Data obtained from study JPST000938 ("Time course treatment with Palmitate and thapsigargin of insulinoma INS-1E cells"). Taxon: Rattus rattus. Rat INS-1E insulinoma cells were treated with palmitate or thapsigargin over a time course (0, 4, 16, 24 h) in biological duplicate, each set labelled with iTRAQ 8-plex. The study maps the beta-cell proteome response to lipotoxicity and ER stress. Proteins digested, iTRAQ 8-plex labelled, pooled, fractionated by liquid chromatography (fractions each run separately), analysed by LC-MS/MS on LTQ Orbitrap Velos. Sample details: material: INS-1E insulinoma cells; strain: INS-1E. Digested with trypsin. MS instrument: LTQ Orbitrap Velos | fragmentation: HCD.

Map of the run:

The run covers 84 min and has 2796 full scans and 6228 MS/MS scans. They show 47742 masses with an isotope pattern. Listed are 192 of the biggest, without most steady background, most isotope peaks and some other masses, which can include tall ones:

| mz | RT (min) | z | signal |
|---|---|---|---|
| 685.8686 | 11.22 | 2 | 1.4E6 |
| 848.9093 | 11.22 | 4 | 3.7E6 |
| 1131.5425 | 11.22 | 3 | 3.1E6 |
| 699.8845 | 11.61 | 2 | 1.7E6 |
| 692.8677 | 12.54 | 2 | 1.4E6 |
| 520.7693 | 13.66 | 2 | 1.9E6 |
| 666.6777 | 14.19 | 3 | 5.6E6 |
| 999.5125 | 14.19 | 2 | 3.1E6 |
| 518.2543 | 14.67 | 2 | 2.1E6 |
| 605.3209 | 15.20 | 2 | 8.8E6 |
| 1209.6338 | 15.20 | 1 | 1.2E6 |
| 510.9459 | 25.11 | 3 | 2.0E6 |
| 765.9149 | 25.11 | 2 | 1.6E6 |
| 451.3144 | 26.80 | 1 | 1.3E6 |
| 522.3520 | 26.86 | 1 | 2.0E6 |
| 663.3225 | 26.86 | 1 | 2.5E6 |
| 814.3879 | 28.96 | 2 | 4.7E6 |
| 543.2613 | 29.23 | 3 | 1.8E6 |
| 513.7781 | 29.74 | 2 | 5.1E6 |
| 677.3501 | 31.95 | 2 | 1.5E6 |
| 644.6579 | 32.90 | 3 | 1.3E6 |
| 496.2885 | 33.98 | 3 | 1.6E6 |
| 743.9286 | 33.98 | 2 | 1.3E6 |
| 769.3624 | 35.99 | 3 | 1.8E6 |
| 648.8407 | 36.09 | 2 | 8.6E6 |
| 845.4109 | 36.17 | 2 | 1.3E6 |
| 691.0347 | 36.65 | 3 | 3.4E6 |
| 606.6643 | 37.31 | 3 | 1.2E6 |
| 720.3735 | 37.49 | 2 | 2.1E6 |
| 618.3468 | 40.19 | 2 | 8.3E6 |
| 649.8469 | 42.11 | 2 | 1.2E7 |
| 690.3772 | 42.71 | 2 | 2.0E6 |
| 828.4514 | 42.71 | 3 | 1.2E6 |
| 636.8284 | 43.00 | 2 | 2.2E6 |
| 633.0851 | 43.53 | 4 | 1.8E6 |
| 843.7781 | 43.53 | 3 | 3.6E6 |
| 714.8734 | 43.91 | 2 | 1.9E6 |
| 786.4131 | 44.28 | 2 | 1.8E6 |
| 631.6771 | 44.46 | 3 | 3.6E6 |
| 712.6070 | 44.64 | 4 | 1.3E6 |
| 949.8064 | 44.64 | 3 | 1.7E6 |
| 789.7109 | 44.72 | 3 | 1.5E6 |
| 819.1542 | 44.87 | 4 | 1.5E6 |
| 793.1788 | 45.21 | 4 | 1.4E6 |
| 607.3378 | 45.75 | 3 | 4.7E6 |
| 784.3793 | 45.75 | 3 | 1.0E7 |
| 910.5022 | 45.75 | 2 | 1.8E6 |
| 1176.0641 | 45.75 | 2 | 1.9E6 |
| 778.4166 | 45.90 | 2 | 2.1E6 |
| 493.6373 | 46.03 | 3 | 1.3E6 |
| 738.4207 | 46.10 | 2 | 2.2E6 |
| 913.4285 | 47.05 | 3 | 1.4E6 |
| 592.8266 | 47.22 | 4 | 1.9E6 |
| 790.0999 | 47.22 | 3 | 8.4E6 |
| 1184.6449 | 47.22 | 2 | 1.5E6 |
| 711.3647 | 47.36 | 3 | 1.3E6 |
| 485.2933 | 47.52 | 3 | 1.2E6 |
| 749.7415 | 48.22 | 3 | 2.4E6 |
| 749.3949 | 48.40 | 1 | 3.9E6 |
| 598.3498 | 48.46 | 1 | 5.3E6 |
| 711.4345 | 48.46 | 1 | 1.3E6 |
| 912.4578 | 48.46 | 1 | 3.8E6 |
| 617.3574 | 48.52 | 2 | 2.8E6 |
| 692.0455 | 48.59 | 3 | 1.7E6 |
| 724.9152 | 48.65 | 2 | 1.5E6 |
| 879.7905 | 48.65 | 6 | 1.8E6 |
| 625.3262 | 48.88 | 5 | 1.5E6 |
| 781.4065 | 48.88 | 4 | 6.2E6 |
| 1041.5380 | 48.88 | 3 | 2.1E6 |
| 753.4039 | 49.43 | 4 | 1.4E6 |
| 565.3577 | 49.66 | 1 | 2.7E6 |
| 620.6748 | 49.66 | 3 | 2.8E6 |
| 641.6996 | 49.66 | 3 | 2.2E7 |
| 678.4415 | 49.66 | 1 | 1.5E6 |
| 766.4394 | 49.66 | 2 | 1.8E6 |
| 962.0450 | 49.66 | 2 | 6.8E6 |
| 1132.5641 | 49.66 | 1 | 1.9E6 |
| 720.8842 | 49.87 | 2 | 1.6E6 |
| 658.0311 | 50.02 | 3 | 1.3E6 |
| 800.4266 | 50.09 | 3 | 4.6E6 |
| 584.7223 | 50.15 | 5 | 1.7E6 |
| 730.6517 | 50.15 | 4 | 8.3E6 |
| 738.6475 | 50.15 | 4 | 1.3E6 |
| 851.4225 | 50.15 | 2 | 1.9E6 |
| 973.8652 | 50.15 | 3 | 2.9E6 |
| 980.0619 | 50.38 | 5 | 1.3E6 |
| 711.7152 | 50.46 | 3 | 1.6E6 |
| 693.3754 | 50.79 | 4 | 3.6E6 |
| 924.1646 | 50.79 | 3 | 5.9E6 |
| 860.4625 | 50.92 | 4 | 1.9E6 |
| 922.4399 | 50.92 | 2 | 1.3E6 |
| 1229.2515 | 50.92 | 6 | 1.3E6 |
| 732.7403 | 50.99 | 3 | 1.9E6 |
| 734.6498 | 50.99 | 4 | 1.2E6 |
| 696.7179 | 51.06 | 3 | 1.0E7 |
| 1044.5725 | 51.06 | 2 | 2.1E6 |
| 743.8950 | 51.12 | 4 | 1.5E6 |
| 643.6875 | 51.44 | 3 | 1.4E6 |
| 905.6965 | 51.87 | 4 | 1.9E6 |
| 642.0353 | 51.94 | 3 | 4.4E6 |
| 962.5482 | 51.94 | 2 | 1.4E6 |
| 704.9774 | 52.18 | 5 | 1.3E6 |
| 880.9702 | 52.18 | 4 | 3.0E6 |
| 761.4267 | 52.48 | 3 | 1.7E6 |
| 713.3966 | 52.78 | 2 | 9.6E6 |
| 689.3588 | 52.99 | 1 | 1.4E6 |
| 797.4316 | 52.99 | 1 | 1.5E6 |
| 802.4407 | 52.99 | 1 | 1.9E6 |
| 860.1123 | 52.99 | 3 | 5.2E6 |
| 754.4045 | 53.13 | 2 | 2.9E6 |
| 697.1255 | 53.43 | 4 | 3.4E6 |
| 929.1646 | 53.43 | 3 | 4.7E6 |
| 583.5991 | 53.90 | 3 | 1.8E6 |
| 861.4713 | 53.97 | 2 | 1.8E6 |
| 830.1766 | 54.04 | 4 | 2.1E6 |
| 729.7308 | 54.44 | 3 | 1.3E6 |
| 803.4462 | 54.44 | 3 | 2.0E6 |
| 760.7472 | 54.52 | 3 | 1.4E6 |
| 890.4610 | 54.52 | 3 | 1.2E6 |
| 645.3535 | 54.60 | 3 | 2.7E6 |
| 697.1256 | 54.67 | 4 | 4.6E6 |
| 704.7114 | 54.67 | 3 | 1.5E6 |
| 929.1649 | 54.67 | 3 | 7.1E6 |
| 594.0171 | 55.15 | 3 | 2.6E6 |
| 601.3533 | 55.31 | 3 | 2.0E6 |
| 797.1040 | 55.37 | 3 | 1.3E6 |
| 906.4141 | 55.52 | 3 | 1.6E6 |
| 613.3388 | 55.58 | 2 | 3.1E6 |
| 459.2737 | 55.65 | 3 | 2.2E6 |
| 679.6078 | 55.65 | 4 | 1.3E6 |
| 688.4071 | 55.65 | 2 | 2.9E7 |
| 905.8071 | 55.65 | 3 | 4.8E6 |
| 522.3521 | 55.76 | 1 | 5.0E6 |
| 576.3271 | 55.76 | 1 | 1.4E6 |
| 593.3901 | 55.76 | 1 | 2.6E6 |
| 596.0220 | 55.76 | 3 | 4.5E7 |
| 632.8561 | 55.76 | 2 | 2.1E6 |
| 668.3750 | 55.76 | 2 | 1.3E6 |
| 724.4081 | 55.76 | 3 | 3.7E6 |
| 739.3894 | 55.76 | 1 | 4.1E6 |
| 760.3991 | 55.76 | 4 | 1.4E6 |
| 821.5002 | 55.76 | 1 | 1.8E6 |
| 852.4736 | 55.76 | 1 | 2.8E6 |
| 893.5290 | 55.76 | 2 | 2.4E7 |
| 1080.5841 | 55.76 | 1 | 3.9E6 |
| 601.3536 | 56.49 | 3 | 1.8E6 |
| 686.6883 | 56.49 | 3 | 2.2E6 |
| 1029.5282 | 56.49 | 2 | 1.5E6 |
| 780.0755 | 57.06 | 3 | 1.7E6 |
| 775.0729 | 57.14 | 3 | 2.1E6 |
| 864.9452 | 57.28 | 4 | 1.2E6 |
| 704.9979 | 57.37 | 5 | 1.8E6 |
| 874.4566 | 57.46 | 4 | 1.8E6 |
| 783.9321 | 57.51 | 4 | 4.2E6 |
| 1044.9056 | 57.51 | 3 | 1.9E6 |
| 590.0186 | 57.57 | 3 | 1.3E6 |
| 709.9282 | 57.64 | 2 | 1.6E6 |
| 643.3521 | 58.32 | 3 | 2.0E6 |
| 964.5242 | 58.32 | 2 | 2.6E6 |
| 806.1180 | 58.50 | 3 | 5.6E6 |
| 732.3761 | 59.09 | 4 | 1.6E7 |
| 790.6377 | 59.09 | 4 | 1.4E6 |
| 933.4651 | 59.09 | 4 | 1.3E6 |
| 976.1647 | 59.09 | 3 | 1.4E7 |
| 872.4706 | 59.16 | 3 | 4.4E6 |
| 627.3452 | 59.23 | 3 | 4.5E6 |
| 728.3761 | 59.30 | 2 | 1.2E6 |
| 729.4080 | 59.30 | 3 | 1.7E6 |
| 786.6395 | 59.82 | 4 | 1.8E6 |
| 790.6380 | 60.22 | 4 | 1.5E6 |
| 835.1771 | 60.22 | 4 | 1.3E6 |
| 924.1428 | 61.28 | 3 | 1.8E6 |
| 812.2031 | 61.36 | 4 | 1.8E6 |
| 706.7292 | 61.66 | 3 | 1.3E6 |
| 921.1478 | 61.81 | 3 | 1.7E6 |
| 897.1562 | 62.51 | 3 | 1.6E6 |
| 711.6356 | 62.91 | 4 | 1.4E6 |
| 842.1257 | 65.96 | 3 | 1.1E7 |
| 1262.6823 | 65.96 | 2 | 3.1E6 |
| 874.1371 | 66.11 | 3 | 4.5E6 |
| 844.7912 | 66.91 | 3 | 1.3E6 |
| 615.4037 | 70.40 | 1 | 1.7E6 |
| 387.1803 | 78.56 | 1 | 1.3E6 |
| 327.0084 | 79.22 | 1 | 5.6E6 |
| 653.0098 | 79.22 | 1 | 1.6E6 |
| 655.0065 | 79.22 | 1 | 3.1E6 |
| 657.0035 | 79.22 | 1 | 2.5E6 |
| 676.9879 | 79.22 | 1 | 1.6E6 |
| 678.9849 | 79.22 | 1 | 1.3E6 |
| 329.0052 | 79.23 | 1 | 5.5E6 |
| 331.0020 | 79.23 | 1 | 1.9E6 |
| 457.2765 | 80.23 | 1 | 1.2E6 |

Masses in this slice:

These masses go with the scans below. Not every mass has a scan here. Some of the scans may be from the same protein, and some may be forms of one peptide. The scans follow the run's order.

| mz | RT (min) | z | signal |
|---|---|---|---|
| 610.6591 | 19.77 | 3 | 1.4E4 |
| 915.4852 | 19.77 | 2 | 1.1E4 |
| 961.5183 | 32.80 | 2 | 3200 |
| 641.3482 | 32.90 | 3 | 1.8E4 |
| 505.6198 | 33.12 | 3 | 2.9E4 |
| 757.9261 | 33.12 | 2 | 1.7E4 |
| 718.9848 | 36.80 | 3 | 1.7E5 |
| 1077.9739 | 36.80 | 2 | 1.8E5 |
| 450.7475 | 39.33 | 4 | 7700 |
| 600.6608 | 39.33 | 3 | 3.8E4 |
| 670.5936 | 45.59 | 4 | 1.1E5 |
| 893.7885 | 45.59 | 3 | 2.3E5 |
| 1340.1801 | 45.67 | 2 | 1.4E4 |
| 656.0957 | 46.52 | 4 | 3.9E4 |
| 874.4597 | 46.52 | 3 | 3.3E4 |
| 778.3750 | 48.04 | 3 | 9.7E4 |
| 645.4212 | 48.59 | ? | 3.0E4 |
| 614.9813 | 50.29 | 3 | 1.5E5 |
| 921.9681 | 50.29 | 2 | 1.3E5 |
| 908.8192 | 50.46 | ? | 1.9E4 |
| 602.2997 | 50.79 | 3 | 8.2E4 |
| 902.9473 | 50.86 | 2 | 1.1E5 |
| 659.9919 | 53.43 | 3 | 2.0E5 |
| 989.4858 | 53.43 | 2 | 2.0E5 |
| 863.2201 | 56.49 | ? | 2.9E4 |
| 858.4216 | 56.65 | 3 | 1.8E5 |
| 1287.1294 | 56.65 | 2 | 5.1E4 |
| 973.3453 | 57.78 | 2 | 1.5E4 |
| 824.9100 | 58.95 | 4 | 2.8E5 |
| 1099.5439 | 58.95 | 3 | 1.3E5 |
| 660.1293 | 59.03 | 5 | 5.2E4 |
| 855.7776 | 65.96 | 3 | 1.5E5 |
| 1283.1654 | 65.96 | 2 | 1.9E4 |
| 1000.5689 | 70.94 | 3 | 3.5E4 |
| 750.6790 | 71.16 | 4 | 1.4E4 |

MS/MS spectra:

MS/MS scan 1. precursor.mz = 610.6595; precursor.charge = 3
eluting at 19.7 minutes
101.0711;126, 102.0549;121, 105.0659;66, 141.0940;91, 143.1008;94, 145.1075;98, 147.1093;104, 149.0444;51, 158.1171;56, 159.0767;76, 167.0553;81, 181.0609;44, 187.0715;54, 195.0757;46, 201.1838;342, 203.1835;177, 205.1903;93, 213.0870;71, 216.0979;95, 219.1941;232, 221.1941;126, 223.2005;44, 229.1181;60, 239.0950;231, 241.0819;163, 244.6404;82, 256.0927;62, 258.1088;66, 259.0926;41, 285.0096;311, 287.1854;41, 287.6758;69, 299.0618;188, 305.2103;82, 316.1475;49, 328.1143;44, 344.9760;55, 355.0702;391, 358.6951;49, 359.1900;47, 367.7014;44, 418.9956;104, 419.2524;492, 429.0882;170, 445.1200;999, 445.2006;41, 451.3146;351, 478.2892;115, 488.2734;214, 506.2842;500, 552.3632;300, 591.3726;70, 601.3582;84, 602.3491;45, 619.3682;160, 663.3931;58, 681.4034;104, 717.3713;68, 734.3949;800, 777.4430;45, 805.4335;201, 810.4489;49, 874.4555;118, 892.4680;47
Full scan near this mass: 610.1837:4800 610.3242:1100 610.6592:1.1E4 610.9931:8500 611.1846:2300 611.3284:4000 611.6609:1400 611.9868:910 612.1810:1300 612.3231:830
Best candidate: [iTRAQ8plex]-NSLDASQEETK[iTRAQ8plex]
Chance of being right: 99%
Protein: Chromodomain-helicase-DNA-binding protein 7 (Chd7, D3ZAP7, Rattus norvegicus)
Fragment ions: Imm-Q at 101.0711, Imm-E at 102.0549, tag ion at 305.2103, internal SLD at 316.1475, b1 at 419.2524, y1 at 451.3146, a2 at 478.2892, b2-H2O at 488.2734, b2 at 506.2842, y2 at 552.3632, a3 at 591.3726, b3-H2O at 601.3582, b3-NH3 at 602.3491, b3 at 619.3682, y3-H2O at 663.3931, y3 at 681.4034, b4-NH3 at 717.3713, b4 at 734.3949, a5 at 777.4430, b5 at 805.4335, y4 at 810.4489, b6-H2O at 874.4555, b6 at 892.4680

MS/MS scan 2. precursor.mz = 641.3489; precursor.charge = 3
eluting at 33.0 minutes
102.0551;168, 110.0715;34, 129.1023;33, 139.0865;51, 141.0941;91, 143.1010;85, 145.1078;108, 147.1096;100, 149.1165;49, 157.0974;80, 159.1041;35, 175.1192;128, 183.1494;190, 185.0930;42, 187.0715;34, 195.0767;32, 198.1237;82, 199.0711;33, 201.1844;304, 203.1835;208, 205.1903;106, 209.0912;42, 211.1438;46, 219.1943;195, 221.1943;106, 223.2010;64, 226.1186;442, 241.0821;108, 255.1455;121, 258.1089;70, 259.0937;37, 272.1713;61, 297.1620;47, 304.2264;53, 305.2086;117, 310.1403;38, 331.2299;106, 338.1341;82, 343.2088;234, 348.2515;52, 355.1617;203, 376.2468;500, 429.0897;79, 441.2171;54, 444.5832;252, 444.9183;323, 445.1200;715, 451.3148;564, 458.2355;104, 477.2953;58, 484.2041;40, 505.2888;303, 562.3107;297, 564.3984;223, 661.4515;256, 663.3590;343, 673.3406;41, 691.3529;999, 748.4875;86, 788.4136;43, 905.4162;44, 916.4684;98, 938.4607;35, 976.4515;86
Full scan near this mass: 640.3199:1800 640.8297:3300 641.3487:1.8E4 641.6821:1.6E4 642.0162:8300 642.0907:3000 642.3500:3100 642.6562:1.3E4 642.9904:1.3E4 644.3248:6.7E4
Best candidate: [iTRAQ8plex]-AEGEPQEESPLK[iTRAQ8plex]
Chance of being right: 99%
Protein: Mitochondrial fission regulator (Q7TP73, Rattus norvegicus)
Fragment ions: Imm-E at 102.0551, tag ion at 305.2086, y3++ at 331.2299, a1 at 348.2515, internal EPQ at 355.1617, b1 at 376.2468, y1 at 451.3148, a2 at 477.2953, internal EPQE at 484.2041, b2 at 505.2888, b3 at 562.3107, y2 at 564.3984, y3 at 661.4515, a4 at 663.3590, b4-H2O at 673.3406, b4 at 691.3529, y4 at 748.4875, b5 at 788.4136, b6 at 916.4684

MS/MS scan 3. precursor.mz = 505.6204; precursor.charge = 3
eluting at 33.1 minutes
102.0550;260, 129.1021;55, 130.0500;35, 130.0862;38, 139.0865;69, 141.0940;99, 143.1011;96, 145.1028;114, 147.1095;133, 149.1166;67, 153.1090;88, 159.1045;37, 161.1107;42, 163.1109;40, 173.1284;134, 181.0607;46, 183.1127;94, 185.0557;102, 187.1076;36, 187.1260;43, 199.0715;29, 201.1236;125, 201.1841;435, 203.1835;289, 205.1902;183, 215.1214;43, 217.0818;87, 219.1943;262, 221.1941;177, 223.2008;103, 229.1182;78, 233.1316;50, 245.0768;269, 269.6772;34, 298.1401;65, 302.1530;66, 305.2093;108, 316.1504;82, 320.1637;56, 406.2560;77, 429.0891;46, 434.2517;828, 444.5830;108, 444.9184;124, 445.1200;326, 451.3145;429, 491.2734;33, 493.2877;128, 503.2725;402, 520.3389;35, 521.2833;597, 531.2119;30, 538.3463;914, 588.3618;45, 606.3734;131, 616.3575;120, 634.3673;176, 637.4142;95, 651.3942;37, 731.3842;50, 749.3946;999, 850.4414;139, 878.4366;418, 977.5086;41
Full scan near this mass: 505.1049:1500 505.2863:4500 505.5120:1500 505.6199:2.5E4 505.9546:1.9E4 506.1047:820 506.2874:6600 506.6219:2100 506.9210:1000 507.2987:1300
Best candidate: [iTRAQ8plex]-ESLDEVSK[iTRAQ8plex]
Chance of being right: 99%
Protein: Mitochondrial import inner membrane translocase subunit TIM44 (Timm44, O35094, Rattus norvegicus)
Fragment ions: Imm-E at 102.0550, internal SL-CO at 173.1284, internal SL-H2O at 183.1127, internal VS at 187.1076, internal SL at 201.1236, internal DE-CO at 217.0818, internal LD at 229.1182, internal DE at 245.0768, y2++ at 269.6772, internal SLD-H2O at 298.1401, tag ion at 305.2093, internal SLD at 316.1504, a1 at 406.2560, b1 at 434.2517, y1 at 451.3145, a2 at 493.2877, b2-H2O at 503.2725, y2-H2O at 520.3389, b2 at 521.2833, y2 at 538.3463, a3 at 606.3734, b3-H2O at 616.3575, b3 at 634.3673, y3 at 637.4142, b4-H2O at 731.3842, b4 at 749.3946, a5 at 850.4414, b5 at 878.4366, b6 at 977.5086

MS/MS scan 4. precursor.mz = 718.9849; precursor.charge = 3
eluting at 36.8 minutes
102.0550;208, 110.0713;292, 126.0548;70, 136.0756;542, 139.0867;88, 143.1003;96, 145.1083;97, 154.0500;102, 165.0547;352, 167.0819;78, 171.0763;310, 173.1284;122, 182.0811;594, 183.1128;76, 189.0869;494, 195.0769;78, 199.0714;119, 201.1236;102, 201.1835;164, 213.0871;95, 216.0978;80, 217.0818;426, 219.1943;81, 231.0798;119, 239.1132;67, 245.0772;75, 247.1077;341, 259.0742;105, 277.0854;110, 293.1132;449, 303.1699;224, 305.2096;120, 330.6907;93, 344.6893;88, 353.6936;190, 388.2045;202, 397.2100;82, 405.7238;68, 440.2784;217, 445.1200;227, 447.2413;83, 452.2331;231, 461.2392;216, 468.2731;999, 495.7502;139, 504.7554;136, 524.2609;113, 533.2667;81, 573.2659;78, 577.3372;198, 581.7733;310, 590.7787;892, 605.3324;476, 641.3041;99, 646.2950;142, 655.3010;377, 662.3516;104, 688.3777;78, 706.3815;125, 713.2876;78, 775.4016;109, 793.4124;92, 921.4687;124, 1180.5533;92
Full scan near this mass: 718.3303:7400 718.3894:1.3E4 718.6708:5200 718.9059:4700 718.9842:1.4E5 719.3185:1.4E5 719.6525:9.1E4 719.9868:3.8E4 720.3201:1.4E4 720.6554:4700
Best candidate: [iTRAQ8plex]-YHTSQSGDEM[Oxidation]TSLSEY
Chance of being right: 99%
Protein: Heat shock protein HSP 90-beta (Hsp90ab1, P34058, Rattus norvegicus)
Fragment ions: Imm-E at 102.0550, Imm-H at 110.0713, Imm-Y at 136.0756, internal TS-H2O at 171.0763, internal SL-CO at 173.1284, y1 at 182.0811, internal SL-H2O at 183.1128, internal TS at 189.0869, internal SE-H2O at 199.0714, internal SL at 201.1236, internal SQ at 216.0978, internal SE at 217.0818, internal HT at 239.1132, internal DE at 245.0772, internal EM[Oxidation]-H2O at 259.0742, internal EM[Oxidation] at 277.0854, y2-H2O at 293.1132, b2++ at 303.1699, tag ion at 305.2096, b3-H2O++ at 344.6893, b3++ at 353.6936, b4-H2O++ at 388.2045, b4++ at 397.2100, a1 at 440.2784, b5-H2O++ at 452.2331, b5++ at 461.2392, b1 at 468.2731, b6-H2O++ at 495.7502, b6++ at 504.7554, b7-H2O++ at 524.2609, b7++ at 533.2667, a2 at 577.3372, b8-H2O++ at 581.7733, b8++ at 590.7787, b2 at 605.3324, b9-H2O++ at 646.2950, b9++ at 655.3010, b3-H2O at 688.3777, b3 at 706.3815, b4-H2O at 775.4016, b4 at 793.4124, b5 at 921.4687, b8 at 1180.5533

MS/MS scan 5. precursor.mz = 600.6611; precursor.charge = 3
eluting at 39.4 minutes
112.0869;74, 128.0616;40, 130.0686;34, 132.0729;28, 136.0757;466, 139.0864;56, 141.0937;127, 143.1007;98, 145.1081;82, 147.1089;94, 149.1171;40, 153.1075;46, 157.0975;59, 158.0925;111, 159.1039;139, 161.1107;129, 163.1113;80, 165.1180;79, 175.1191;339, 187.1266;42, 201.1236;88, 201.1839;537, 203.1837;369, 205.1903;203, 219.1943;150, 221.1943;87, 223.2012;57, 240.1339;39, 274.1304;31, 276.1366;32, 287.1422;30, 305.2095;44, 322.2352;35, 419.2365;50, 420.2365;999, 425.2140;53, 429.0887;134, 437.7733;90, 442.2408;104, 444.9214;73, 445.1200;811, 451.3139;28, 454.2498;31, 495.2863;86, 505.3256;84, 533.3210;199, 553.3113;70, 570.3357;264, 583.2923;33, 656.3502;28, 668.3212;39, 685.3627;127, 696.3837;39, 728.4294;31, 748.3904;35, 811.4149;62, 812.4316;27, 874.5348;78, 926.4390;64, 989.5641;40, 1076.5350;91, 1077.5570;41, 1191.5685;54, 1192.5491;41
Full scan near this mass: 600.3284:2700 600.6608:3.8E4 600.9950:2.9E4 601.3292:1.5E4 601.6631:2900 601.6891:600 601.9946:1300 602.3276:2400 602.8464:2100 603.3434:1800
Best candidate: [iTRAQ8plex]-DLYDDK[iTRAQ8plex]D[Dehydrated]GLR
Chance of being right: 85%
Protein: Splicing factor 3a, subunit 3 (Sf3a3, Q4KLI7, Rattus norvegicus)
Fragment ions: Imm-R-NH3 at 112.0869, Imm-Y at 136.0757, y1-NH3 at 158.0925, y1 at 175.1191, tag ion at 305.2095, b1 at 420.2365, y4-NH3 at 425.2140, y5++ at 437.7733, y4 at 442.2408, y6++ at 495.2863, a2 at 505.3256, b2 at 533.3210, b3 at 696.3837, b4 at 811.4149, b4 isotope at 812.4316, y5 at 874.5348, b5 at 926.4390, y6 at 989.5641

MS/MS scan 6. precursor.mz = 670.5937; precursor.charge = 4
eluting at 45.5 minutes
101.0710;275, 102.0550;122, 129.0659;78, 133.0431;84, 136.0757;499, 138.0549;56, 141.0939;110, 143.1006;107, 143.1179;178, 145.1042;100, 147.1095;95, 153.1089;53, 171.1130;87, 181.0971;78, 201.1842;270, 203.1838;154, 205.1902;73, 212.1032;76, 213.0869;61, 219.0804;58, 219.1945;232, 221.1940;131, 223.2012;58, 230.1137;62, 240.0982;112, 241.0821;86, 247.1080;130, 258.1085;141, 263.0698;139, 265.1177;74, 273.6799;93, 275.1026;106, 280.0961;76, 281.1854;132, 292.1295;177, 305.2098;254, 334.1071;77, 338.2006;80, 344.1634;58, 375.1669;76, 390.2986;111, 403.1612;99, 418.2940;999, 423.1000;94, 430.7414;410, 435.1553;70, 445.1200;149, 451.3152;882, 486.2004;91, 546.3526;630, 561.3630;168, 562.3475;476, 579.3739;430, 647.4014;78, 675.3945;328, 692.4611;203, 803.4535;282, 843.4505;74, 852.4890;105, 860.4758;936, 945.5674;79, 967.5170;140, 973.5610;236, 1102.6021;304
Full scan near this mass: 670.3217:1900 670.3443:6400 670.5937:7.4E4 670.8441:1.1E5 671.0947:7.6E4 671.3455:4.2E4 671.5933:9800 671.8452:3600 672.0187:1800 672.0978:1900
Best candidate: [iTRAQ8plex]-IQEQGIEYQTAM[Oxidation]DC[Carbamidomethyl]LQK[iTRAQ8plex]
Chance of being right: 99%
Protein: A-kinase anchoring protein 9 (Akap9, A0A0G2K548, Rattus norvegicus)
Fragment ions: Imm-Q at 101.0710, Imm-E at 102.0550, Imm-C(cam) at 133.0431, Imm-Y at 136.0757, internal GI-CO at 143.1179, internal GI at 171.1130, internal QT-H2O at 212.1032, internal AM[Oxidation] at 219.0804, internal QT at 230.1137, internal QE-H2O at 240.0982, internal QE at 258.1085, internal M[Oxidation]D at 263.0698, internal YQ at 292.1295, tag ion at 305.2098, internal AM[Oxidation]D at 334.1071, a1 at 390.2986, b1 at 418.2940, internal M[Oxidation]DC[Carbamidomethyl] at 423.1000, internal TAM[Oxidation]D at 435.1553, y1 at 451.3152, b2 at 546.3526, y2-H2O at 561.3630, y2-NH3 at 562.3475, y2 at 579.3739, a3 at 647.4014, b3 at 675.3945, y3 at 692.4611, b4 at 803.4535, b5-NH3 at 843.4505, y4 at 852.4890, b5 at 860.4758, a6 at 945.5674, y5 at 967.5170, b6 at 973.5610, b7 at 1102.6021

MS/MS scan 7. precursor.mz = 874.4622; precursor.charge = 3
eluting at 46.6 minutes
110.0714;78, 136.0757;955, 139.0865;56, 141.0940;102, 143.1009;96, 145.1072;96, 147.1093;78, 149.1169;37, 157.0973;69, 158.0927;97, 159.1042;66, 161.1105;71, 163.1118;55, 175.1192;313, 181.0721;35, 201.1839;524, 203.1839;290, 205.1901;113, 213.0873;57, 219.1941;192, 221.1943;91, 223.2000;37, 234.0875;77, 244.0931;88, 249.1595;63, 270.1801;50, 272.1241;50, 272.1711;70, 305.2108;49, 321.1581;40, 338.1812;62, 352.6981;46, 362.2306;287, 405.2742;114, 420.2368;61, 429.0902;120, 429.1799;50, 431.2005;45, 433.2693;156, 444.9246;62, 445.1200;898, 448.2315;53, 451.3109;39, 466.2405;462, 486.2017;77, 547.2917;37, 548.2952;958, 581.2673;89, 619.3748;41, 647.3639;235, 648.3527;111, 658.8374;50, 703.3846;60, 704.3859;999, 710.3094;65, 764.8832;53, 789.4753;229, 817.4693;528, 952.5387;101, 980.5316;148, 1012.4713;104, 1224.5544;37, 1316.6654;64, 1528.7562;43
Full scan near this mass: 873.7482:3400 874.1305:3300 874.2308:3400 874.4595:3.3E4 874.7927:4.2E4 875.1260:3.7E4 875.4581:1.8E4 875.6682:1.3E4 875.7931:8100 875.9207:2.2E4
Best candidate: [iTRAQ8plex]-GADVGLYIPDSSK[iTRAQ8plex]EDQYR
Chance of being right: 99%
Protein: Mediator of RNA polymerase II transcription subunit 13 (Med13l, F1LZT8, Rattus norvegicus)
Fragment ions: Imm-Y at 136.0757, internal VG at 157.0973, y1-NH3 at 158.0927, y1 at 175.1192, internal PD at 213.0873, internal DQ at 244.0931, internal VGL at 270.1801, internal DVG at 272.1241, tag ion at 305.2108, y2-NH3 at 321.1581, y2 at 338.1812, b1 at 362.2306, a2 at 405.2742, b2 at 433.2693, y3-H2O at 448.2315, y3 at 466.2405, b3 at 548.2952, y4 at 581.2673, a4 at 619.3748, b4 at 647.3639, y8++ at 658.8374, b5 at 704.3859, y5 at 710.3094, y10++ at 764.8832, a6 at 789.4753, b6 at 817.4693, a7 at 952.5387, b7 at 980.5316, y8 at 1316.6654, y10 at 1528.7562

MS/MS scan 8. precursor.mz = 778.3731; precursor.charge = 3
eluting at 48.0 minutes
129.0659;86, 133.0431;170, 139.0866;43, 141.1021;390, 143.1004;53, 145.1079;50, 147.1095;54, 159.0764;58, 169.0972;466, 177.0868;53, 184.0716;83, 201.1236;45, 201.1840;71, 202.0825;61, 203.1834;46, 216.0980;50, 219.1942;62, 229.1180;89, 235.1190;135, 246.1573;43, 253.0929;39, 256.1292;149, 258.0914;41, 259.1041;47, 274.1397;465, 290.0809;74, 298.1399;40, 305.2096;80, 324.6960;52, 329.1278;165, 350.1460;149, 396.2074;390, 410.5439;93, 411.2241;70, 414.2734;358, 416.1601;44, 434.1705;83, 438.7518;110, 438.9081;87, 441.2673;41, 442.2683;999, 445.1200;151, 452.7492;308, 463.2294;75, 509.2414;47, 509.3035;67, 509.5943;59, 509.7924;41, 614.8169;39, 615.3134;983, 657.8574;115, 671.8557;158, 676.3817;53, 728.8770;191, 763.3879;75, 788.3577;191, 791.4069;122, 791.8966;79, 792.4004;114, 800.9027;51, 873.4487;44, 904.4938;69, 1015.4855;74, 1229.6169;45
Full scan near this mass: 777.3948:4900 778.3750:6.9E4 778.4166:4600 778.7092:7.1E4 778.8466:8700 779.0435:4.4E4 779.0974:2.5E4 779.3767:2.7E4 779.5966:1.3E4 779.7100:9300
Best candidate: [iTRAQ8plex]-HPHDIIDD[Dehydrated]INSGAVEC[Carbamidomethyl]PAS
Chance of being right: 45%
Other candidates: [iTRAQ8plex]-HPHDIID[Dehydrated]DINSGAVEC[Carbamidomethyl]PAS - 45%
The doubt is over which residue is modified.
Protein: Large ribosomal subunit protein uL11 (Rpl12, P23358, Rattus norvegicus)
Fragment ions (top candidate): internal GA at 129.0659, Imm-C(cam) at 133.0431, internal PA-CO at 141.1021, y2-H2O at 159.0764, internal PA at 169.0972, y2 at 177.0868, internal NS-H2O at 184.0716, internal DI-CO at 201.1236, internal NS at 202.0825, internal SGA at 216.0980, internal DI at 229.1180, internal PH at 235.1190, internal HD at 253.0929, y3-H2O at 256.1292, internal C[Carbamidomethyl]P at 258.0914, internal NSG at 259.1041, y3 at 274.1397, internal EC[Carbamidomethyl] at 290.0809, tag ion at 305.2096, internal C[Carbamidomethyl]PA at 329.1278, internal PHD at 350.1460, b4++ at 396.2074, a1 at 414.2734, y4-H2O at 416.1601, y4 at 434.1705, b1 at 442.2683, b5++ at 452.7492, internal PHDI at 463.2294, b8++ at 615.3134, b9++ at 671.8557, b3 at 676.3817, b10++ at 728.8770, b11-H2O++ at 763.3879, b4 at 791.4069, b12-H2O++ at 791.8966, b12-H2O++ isotope at 792.4004, b12++ at 800.9027, b5 at 904.4938, b8 at 1229.6169

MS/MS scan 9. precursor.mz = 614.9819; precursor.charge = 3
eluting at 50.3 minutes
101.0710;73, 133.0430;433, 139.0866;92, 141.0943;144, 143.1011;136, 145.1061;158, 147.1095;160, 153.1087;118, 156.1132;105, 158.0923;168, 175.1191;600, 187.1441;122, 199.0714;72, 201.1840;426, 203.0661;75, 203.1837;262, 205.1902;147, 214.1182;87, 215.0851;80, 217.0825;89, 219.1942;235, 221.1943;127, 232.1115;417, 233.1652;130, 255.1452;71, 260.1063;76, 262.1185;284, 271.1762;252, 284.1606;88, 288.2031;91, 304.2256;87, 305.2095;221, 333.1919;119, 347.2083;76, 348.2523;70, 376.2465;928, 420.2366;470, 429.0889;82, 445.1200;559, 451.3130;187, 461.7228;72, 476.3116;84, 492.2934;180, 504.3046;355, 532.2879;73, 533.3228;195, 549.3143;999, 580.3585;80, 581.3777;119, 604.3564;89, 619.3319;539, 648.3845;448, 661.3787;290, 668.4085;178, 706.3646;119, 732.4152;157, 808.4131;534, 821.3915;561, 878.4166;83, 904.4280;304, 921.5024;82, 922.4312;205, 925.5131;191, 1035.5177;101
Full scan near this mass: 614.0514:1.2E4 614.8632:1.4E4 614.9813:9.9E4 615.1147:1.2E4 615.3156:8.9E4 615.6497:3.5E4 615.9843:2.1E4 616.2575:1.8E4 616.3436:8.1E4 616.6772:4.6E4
Best candidate: [iTRAQ8plex]-AQDSDTLC[Carbamidomethyl]VGGFIR
Chance of being right: 99%
Protein: Ankyrin repeat domain containing 50 (Ankrd50, F1LWB9, Rattus norvegicus)
Fragment ions: Imm-Q at 101.0710, Imm-C(cam) at 133.0430, y1-NH3 at 158.0923, y1 at 175.1191, internal DT-H2O at 199.0714, internal DS at 203.0661, internal VGG at 214.1182, internal DT at 217.0825, internal C[Carbamidomethyl]V-CO at 232.1115, internal C[Carbamidomethyl]V at 260.1063, internal GGF at 262.1185, y2-NH3 at 271.1762, y2 at 288.2031, tag ion at 305.2095, a1 at 348.2523, b1 at 376.2465, a2 at 476.3116, y4 at 492.2934, b2 at 504.3046, y5-NH3 at 532.2879, y5 at 549.3143, b3 at 619.3319, y6 at 648.3845, b4 at 706.3646, y7 at 808.4131, b5 at 821.3915, b6-H2O at 904.4280, y8 at 921.5024, b6 at 922.4312, b7 at 1035.5177

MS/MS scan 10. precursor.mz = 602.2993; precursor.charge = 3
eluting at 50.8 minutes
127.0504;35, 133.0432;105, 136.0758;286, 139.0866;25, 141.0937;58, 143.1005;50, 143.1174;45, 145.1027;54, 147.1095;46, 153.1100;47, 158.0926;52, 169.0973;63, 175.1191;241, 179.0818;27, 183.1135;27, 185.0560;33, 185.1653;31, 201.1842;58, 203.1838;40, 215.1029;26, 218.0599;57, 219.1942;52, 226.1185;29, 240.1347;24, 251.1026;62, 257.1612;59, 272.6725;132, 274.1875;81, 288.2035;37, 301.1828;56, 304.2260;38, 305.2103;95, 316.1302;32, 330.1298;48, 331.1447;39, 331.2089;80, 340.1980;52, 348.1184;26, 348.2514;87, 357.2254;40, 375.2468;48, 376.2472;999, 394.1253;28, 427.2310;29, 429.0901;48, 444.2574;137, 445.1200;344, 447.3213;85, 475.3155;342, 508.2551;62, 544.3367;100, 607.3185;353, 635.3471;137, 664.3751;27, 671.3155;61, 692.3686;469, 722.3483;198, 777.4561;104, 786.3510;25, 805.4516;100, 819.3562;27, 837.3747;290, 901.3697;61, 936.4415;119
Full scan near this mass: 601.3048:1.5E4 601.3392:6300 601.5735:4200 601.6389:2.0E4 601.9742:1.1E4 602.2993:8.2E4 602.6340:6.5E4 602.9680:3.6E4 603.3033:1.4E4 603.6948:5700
Best candidate: [iTRAQ8plex]-AVC[Carbamidomethyl]GLVDDYSM[Oxidation]VR
Chance of being right: 99%
Protein: GPN-loop GTPase 3 (Gpn3, G3V652, Rattus norvegicus)
Fragment ions: Imm-C(cam) at 133.0432, Imm-Y at 136.0758, y1-NH3 at 158.0926, y1 at 175.1191, internal VD at 215.1029, internal C[Carbamidomethyl]G at 218.0599, internal YS at 251.1026, y2-NH3 at 257.1612, y2 at 274.1875, tag ion at 305.2103, internal VDD at 330.1298, internal C[Carbamidomethyl]GL at 331.1447, a1 at 348.2514, y3-CH4SO at 357.2254, b1 at 376.2472, internal DDY at 394.1253, y4-CH4SO at 444.2574, a2 at 447.3213, b2 at 475.3155, y4 at 508.2551, y5-CH4SO at 607.3185, b3 at 635.3471, a4 at 664.3751, y5 at 671.3155, b4 at 692.3686, y6-CH4SO at 722.3483, a5 at 777.4561, y6 at 786.3510, b5 at 805.4516, y7-CH4SO at 837.3747, y7 at 901.3697, y8-CH4SO at 936.4415

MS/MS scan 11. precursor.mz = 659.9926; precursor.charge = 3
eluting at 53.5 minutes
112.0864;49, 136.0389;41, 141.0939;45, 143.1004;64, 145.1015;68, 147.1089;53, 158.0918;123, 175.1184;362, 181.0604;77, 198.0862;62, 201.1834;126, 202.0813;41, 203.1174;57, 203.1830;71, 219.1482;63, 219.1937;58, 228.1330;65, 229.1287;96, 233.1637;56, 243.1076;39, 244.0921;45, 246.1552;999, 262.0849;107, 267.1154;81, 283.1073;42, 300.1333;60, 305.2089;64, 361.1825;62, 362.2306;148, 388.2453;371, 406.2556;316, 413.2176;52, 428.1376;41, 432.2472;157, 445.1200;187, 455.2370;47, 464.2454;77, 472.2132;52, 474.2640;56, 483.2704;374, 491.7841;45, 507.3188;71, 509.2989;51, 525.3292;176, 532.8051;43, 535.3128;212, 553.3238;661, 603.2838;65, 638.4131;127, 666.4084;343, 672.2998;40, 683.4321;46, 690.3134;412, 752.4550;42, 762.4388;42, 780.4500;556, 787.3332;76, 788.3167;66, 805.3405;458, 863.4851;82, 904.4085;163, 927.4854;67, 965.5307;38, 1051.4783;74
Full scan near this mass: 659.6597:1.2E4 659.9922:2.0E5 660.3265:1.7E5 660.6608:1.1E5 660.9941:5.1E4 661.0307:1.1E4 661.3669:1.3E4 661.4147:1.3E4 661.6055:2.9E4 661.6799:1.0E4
Best candidate: [iTRAQ8plex]-TFLNM[Oxidation]FVDSNQDAR
Chance of being right: 99%
Protein: Mediator of RNA polymerase II transcription subunit 14 (Med14, D4A020, Rattus norvegicus)
Fragment ions: Imm-R-NH3 at 112.0864, y1-NH3 at 158.0918, y1 at 175.1184, internal SN at 202.0813, internal LN at 228.1330, y2-NH3 at 229.1287, internal NQ at 243.1076, internal QD at 244.0921, y2 at 246.1552, internal NM[Oxidation] at 262.0849, tag ion at 305.2089, y3 at 361.1825, b1 at 406.2556, y4-NH3 at 472.2132, a2 at 525.3292, b2-H2O at 535.3128, b2 at 553.3238, y5 at 603.2838, a3 at 638.4131, b3 at 666.4084, y6-H2O at 672.2998, y6 at 690.3134, a4 at 752.4550, b4-H2O at 762.4388, b4 at 780.4500, y7-H2O at 787.3332, y7-NH3 at 788.3167, y7 at 805.3405, b5-CH4SO at 863.4851, y8 at 904.4085, b5 at 927.4854, y9 at 1051.4783

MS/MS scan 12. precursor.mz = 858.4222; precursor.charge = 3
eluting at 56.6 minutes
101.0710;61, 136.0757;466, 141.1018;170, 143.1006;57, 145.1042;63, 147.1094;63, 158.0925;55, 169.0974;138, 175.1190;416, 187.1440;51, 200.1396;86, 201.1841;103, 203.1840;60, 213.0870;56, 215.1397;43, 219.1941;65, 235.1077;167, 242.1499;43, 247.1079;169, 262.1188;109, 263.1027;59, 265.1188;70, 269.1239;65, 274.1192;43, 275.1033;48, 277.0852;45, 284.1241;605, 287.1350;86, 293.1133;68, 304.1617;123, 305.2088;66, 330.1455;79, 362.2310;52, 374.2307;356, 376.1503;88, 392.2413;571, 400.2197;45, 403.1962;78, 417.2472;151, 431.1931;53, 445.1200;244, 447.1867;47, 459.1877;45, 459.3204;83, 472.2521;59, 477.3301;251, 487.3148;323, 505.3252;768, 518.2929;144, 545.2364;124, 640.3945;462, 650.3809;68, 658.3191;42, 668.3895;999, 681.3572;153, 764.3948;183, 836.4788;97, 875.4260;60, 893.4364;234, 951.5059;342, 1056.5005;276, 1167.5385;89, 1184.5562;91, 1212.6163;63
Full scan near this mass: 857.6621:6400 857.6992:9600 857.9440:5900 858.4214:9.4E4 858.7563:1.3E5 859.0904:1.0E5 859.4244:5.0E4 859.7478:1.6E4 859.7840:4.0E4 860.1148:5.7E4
Best candidate: [iTRAQ8plex]-SLYPADFNIQYEM[Oxidation]YTIER
Chance of being right: 99%
Protein: Integrator complex subunit 10 (Ints10, A0ABK0M081, Rattus norvegicus)
Fragment ions: Imm-Q at 101.0710, Imm-Y at 136.0757, internal PA-CO at 141.1018, y1-NH3 at 158.0925, internal PA at 169.0974, y1 at 175.1190, internal TI-CO at 187.1440, internal TI at 215.1397, internal DF-CO at 235.1077, internal IQ at 242.1499, internal YT-H2O at 247.1079, internal FN at 262.1188, internal DF at 263.1027, internal YT at 265.1188, internal YE-H2O at 275.1033, internal EM[Oxidation] at 277.0852, internal PAD at 284.1241, y2-NH3 at 287.1350, internal YE at 293.1133, y2 at 304.1617, tag ion at 305.2088, b1 at 392.2413, y3-NH3 at 400.2197, y3 at 417.2472, internal PADF at 431.1931, internal YPAD at 447.1867, a2 at 477.3301, b2-H2O at 487.3148, b2 at 505.3252, y4 at 518.2929, internal PADFN at 545.2364, a3 at 640.3945, b3-H2O at 650.3809, internal PADFNI at 658.3191, b3 at 668.3895, y5 at 681.3572, y6-CH4SO at 764.3948, b5 at 836.4788, y7-CH4SO at 893.4364, b6 at 951.5059, y8-CH4SO at 1056.5005, y9-CH4SO at 1184.5562, b8 at 1212.6163

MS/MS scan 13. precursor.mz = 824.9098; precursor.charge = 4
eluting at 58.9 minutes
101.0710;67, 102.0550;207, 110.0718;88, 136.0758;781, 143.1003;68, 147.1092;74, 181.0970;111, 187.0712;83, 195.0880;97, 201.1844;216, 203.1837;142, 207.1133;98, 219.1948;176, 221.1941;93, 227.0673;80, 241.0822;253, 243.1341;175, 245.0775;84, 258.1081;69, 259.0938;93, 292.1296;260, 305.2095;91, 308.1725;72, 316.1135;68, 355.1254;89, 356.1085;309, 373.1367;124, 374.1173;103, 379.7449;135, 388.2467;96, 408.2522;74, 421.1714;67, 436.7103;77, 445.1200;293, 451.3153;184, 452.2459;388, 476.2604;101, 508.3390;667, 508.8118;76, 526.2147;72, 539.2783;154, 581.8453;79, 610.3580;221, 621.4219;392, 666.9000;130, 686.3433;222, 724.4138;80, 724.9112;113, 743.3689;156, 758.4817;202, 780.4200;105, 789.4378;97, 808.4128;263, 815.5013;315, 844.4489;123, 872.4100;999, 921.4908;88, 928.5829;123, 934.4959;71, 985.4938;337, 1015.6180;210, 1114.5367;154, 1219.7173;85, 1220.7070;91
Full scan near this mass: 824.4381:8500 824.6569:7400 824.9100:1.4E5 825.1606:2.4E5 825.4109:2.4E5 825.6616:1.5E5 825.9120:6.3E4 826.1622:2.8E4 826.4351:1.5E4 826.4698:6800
Best candidate: [iTRAQ8plex]-M[Oxidation]SFGEIEEDAYQEDLGFSLGHLGK[iTRAQ8plex]
Chance of being right: 99%
Protein: U4/U6 small nuclear ribonucleoprotein Prp31 (Prpf31, A6KS26, Rattus norvegicus)
Fragment ions: Imm-Q at 101.0710, Imm-E at 102.0550, Imm-H at 110.0718, Imm-Y at 136.0758, internal GE at 187.0712, internal GH at 195.0880, internal ED-H2O at 227.0673, internal EE-H2O at 241.0822, internal EI at 243.1341, internal ED at 245.0775, internal QE at 258.1081, internal EE at 259.0938, internal YQ at 292.1296, tag ion at 305.2095, internal LGH at 308.1725, internal EDA at 316.1135, internal QED-H2O at 355.1254, internal EED-H2O at 356.1085, internal QED at 373.1367, internal EED at 374.1173, y4++ at 379.7449, y5++ at 408.2522, internal YQE at 421.1714, y1 at 451.3153, b1 at 452.2459, y2 at 508.3390, b2 at 539.2783, y8++ at 581.8453, y9++ at 610.3580, y3 at 621.4219, y10++ at 666.9000, b3 at 686.3433, y11++ at 724.4138, y11++ isotope at 724.9112, b4 at 743.3689, y4 at 758.4817, y12-NH3++ at 780.4200, b5-CH4SO at 808.4128, y5 at 815.5013, y13-NH3++ at 844.4489, b5 at 872.4100, b6-CH4SO at 921.4908, y6 at 928.5829, y14++ at 934.4959, b6 at 985.4938, y7 at 1015.6180, b7 at 1114.5367, y9 at 1219.7173, y9 isotope at 1220.7070

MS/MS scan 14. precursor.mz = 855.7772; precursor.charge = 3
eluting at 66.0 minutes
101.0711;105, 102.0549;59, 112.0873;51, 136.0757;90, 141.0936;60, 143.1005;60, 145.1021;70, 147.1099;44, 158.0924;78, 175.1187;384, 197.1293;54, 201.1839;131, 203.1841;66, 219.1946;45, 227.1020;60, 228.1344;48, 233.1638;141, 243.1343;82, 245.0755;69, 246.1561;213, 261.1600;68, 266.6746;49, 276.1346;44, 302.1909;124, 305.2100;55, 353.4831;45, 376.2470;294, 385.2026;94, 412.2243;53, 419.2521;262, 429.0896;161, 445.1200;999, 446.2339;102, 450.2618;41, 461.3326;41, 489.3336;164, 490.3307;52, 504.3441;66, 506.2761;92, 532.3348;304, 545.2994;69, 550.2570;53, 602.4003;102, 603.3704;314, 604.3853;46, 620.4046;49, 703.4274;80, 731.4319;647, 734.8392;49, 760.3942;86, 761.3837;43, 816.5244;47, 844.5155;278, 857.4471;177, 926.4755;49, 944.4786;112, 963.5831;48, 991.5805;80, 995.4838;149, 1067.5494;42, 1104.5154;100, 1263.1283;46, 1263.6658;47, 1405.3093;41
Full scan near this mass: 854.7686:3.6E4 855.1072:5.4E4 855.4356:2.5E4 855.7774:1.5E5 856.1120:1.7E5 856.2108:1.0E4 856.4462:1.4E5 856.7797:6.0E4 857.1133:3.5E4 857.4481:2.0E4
Best candidate: [iTRAQ8plex]-NLAQIFLEDLC[Carbamidomethyl]SPSQVAEAR
Chance of being right: 99%
Protein: Armadillo repeat containing 7 (Armc7, A0ABK0LQ73, Rattus norvegicus)
Fragment ions: Imm-Q at 101.0711, Imm-E at 102.0549, Imm-R-NH3 at 112.0873, y1-NH3 at 158.0924, y1 at 175.1187, internal QV at 228.1344, internal IF-CO at 233.1638, internal LE at 243.1343, internal ED at 245.0755, y2 at 246.1561, internal IF at 261.1600, tag ion at 305.2100, b1 at 419.2521, y4 at 446.2339, a2 at 504.3441, b2 at 532.3348, y5 at 545.2994, b3 at 603.3704, a4 at 703.4274, b4 at 731.4319, y7 at 760.3942, a5 at 816.5244, b5 at 844.5155, y8 at 857.4471, y9-H2O at 926.4755, y9 at 944.4786, a6 at 963.5831, b6 at 991.5805, y10 at 1104.5154

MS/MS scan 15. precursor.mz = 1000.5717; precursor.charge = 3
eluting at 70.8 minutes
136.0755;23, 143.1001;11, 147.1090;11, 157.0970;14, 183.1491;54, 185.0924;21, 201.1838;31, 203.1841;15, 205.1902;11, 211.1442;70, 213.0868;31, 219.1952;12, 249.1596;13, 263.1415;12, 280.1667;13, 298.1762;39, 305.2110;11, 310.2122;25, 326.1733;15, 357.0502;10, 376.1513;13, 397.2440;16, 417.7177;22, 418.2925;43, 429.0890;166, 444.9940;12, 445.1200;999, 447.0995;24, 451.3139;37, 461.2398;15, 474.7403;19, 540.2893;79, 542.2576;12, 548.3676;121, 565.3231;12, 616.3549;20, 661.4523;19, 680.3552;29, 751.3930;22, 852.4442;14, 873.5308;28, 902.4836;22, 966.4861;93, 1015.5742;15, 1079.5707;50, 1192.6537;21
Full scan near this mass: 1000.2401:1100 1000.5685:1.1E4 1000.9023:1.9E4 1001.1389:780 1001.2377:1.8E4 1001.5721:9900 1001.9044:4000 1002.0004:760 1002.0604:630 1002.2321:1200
Best candidate: [iTRAQ8plex]-IM[Oxidation]DATNILVSPLVYLYPDIPK[iTRAQ8plex]
Chance of being right: 99%
Protein: Signal transducer and activator of transcription 3 (Stat3, P52631, Rattus norvegicus)
Fragment ions: Imm-Y at 136.0755, internal SPL-H2O at 280.1667, internal SPL at 298.1762, tag ion at 305.2110, internal PLV at 310.2122, internal PDI at 326.1733, internal YPD at 376.1513, internal LVSP at 397.2440, b1 at 418.2925, y1 at 451.3139, y2 at 548.3676, b2 at 565.3231, b3-CH4SO at 616.3549, y3 at 661.4523, b3 at 680.3552, b4 at 751.3930, b5 at 852.4442, y5 at 873.5308, b6-CH4SO at 902.4836, b6 at 966.4861, b7-CH4SO at 1015.5742, b7 at 1079.5707, b8 at 1192.6537

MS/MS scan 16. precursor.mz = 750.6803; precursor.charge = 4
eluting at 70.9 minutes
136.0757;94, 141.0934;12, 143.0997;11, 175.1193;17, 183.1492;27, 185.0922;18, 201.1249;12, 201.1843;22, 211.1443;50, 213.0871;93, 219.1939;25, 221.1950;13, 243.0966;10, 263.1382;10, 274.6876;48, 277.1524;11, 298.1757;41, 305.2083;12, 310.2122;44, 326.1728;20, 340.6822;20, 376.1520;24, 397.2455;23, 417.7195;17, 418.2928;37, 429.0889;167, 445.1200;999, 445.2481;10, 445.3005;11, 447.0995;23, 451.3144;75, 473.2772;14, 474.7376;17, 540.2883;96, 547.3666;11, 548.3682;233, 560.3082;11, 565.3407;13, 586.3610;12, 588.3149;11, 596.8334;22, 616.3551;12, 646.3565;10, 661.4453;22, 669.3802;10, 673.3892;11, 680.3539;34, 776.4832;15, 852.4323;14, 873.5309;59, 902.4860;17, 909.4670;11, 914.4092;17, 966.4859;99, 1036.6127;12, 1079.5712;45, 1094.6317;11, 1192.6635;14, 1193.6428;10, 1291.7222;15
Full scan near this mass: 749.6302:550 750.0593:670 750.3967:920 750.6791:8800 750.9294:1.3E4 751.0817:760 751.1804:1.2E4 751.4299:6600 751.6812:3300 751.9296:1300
Same neutral mass as scan 15, at another charge and at about the same time. Shared peaks include scan 15's b5, b6, b7, b8, y1, y2, y3 and y5.
Best candidate: [iTRAQ8plex]-IM[Oxidation]DATNILVSPLVYLYPDIPK[iTRAQ8plex]
Chance of being right: 99%
Protein: Signal transducer and activator of transcription 3 (Stat3, P52631, Rattus norvegicus)
Fragment ions: Imm-Y at 136.0757, y2++ at 274.6876, internal SPL at 298.1757, tag ion at 305.2083, internal PLV at 310.2122, internal PDI at 326.1728, internal YPD at 376.1520, internal LVSP at 397.2455, b1 at 418.2928, y1 at 451.3144, internal PLVY at 473.2772, y2 at 548.3682, b2 at 565.3407, internal PLVYL at 586.3610, b3-CH4SO at 616.3551, y20++++ at 646.3565, y3 at 661.4453, b3 at 680.3539, y4 at 776.4832, b5 at 852.4323, y5 at 873.5309, b6-CH4SO at 902.4860, b6 at 966.4859, y6 at 1036.6127, b7 at 1079.5712, b8 at 1192.6635, b9 at 1291.7222

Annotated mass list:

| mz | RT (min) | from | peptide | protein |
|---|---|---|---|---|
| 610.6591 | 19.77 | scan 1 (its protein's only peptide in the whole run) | [iTRAQ8plex]-NSLDASQEETK[iTRAQ8plex] | Chd7 (rests on one peptide) |
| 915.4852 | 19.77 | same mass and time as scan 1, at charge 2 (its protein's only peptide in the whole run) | [iTRAQ8plex]-NSLDASQEETK[iTRAQ8plex] | Chd7 (rests on one peptide) |
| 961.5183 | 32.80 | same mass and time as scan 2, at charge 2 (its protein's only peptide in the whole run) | [iTRAQ8plex]-AEGEPQEESPLK[iTRAQ8plex] | Mitochondrial fission regulator (Q7TP73) (rests on one peptide) |
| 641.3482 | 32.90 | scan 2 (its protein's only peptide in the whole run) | [iTRAQ8plex]-AEGEPQEESPLK[iTRAQ8plex] | Mitochondrial fission regulator (Q7TP73) (rests on one peptide) |
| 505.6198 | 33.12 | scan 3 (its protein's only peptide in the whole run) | [iTRAQ8plex]-ESLDEVSK[iTRAQ8plex] | Timm44 (rests on one peptide) |
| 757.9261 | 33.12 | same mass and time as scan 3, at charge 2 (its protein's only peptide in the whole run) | [iTRAQ8plex]-ESLDEVSK[iTRAQ8plex] | Timm44 (rests on one peptide) |
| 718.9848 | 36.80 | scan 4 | [iTRAQ8plex]-YHTSQSGDEM[Oxidation]TSLSEY | Hsp90ab1 |
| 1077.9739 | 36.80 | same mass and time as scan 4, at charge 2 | [iTRAQ8plex]-YHTSQSGDEM[Oxidation]TSLSEY | Hsp90ab1 |
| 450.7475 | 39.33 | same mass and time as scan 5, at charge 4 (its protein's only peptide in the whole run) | [iTRAQ8plex]-DLYDDK[iTRAQ8plex]D[Dehydrated]GLR | Sf3a3 (rests on one peptide) |
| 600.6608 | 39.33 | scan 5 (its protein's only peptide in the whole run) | [iTRAQ8plex]-DLYDDK[iTRAQ8plex]D[Dehydrated]GLR | Sf3a3 (rests on one peptide) |
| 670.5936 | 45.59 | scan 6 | [iTRAQ8plex]-IQEQGIEYQTAM[Oxidation]DC[Carbamidomethyl]LQK[iTRAQ8plex] | Akap9 |
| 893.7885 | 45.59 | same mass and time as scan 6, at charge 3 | [iTRAQ8plex]-IQEQGIEYQTAM[Oxidation]DC[Carbamidomethyl]LQK[iTRAQ8plex] | Akap9 |
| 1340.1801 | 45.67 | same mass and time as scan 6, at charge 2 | [iTRAQ8plex]-IQEQGIEYQTAM[Oxidation]DC[Carbamidomethyl]LQK[iTRAQ8plex] | Akap9 |
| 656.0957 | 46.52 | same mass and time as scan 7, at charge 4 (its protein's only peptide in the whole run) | [iTRAQ8plex]-GADVGLYIPDSSK[iTRAQ8plex]EDQYR | Med13l (rests on one peptide) |
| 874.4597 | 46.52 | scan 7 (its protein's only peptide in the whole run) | [iTRAQ8plex]-GADVGLYIPDSSK[iTRAQ8plex]EDQYR | Med13l (rests on one peptide) |
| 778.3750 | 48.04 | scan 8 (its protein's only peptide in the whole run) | [iTRAQ8plex]-HPHDIIDD[Dehydrated]INSGAVEC[Carbamidomethyl]PAS (site uncertain) | Rpl12 (rests on one peptide) |
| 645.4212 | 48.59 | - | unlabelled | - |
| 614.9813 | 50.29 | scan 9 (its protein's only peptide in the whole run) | [iTRAQ8plex]-AQDSDTLC[Carbamidomethyl]VGGFIR | Ankrd50 (rests on one peptide) |
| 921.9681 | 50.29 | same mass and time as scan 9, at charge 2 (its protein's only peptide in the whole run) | [iTRAQ8plex]-AQDSDTLC[Carbamidomethyl]VGGFIR | Ankrd50 (rests on one peptide) |
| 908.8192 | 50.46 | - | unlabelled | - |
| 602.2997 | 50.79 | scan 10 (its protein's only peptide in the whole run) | [iTRAQ8plex]-AVC[Carbamidomethyl]GLVDDYSM[Oxidation]VR | Gpn3 (rests on one peptide) |
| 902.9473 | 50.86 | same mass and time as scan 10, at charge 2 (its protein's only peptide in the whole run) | [iTRAQ8plex]-AVC[Carbamidomethyl]GLVDDYSM[Oxidation]VR | Gpn3 (rests on one peptide) |
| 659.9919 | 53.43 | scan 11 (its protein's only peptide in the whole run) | [iTRAQ8plex]-TFLNM[Oxidation]FVDSNQDAR | Med14 (rests on one peptide) |
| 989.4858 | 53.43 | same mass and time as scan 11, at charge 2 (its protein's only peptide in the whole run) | [iTRAQ8plex]-TFLNM[Oxidation]FVDSNQDAR | Med14 (rests on one peptide) |
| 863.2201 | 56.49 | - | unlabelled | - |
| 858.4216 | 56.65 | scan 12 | [iTRAQ8plex]-SLYPADFNIQYEM[Oxidation]YTIER | Ints10 |
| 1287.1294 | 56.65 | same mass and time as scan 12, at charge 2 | [iTRAQ8plex]-SLYPADFNIQYEM[Oxidation]YTIER | Ints10 |
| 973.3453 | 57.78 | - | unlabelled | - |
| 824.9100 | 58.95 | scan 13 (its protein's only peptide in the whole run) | [iTRAQ8plex]-M[Oxidation]SFGEIEEDAYQEDLGFSLGHLGK[iTRAQ8plex] | Prpf31 (rests on one peptide) |
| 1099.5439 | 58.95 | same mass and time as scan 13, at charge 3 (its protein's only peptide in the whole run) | [iTRAQ8plex]-M[Oxidation]SFGEIEEDAYQEDLGFSLGHLGK[iTRAQ8plex] | Prpf31 (rests on one peptide) |
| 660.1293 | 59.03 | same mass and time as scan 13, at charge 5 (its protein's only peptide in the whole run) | [iTRAQ8plex]-M[Oxidation]SFGEIEEDAYQEDLGFSLGHLGK[iTRAQ8plex] | Prpf31 (rests on one peptide) |
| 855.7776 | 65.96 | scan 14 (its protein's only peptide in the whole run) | [iTRAQ8plex]-NLAQIFLEDLC[Carbamidomethyl]SPSQVAEAR | Armc7 (rests on one peptide) |
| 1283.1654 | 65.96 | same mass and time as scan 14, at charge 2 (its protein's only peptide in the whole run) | [iTRAQ8plex]-NLAQIFLEDLC[Carbamidomethyl]SPSQVAEAR | Armc7 (rests on one peptide) |
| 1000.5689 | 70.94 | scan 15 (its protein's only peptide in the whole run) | [iTRAQ8plex]-IM[Oxidation]DATNILVSPLVYLYPDIPK[iTRAQ8plex] | Stat3 (rests on one peptide) |
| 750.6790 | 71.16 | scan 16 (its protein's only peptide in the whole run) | [iTRAQ8plex]-IM[Oxidation]DATNILVSPLVYLYPDIPK[iTRAQ8plex] | Stat3 (rests on one peptide) |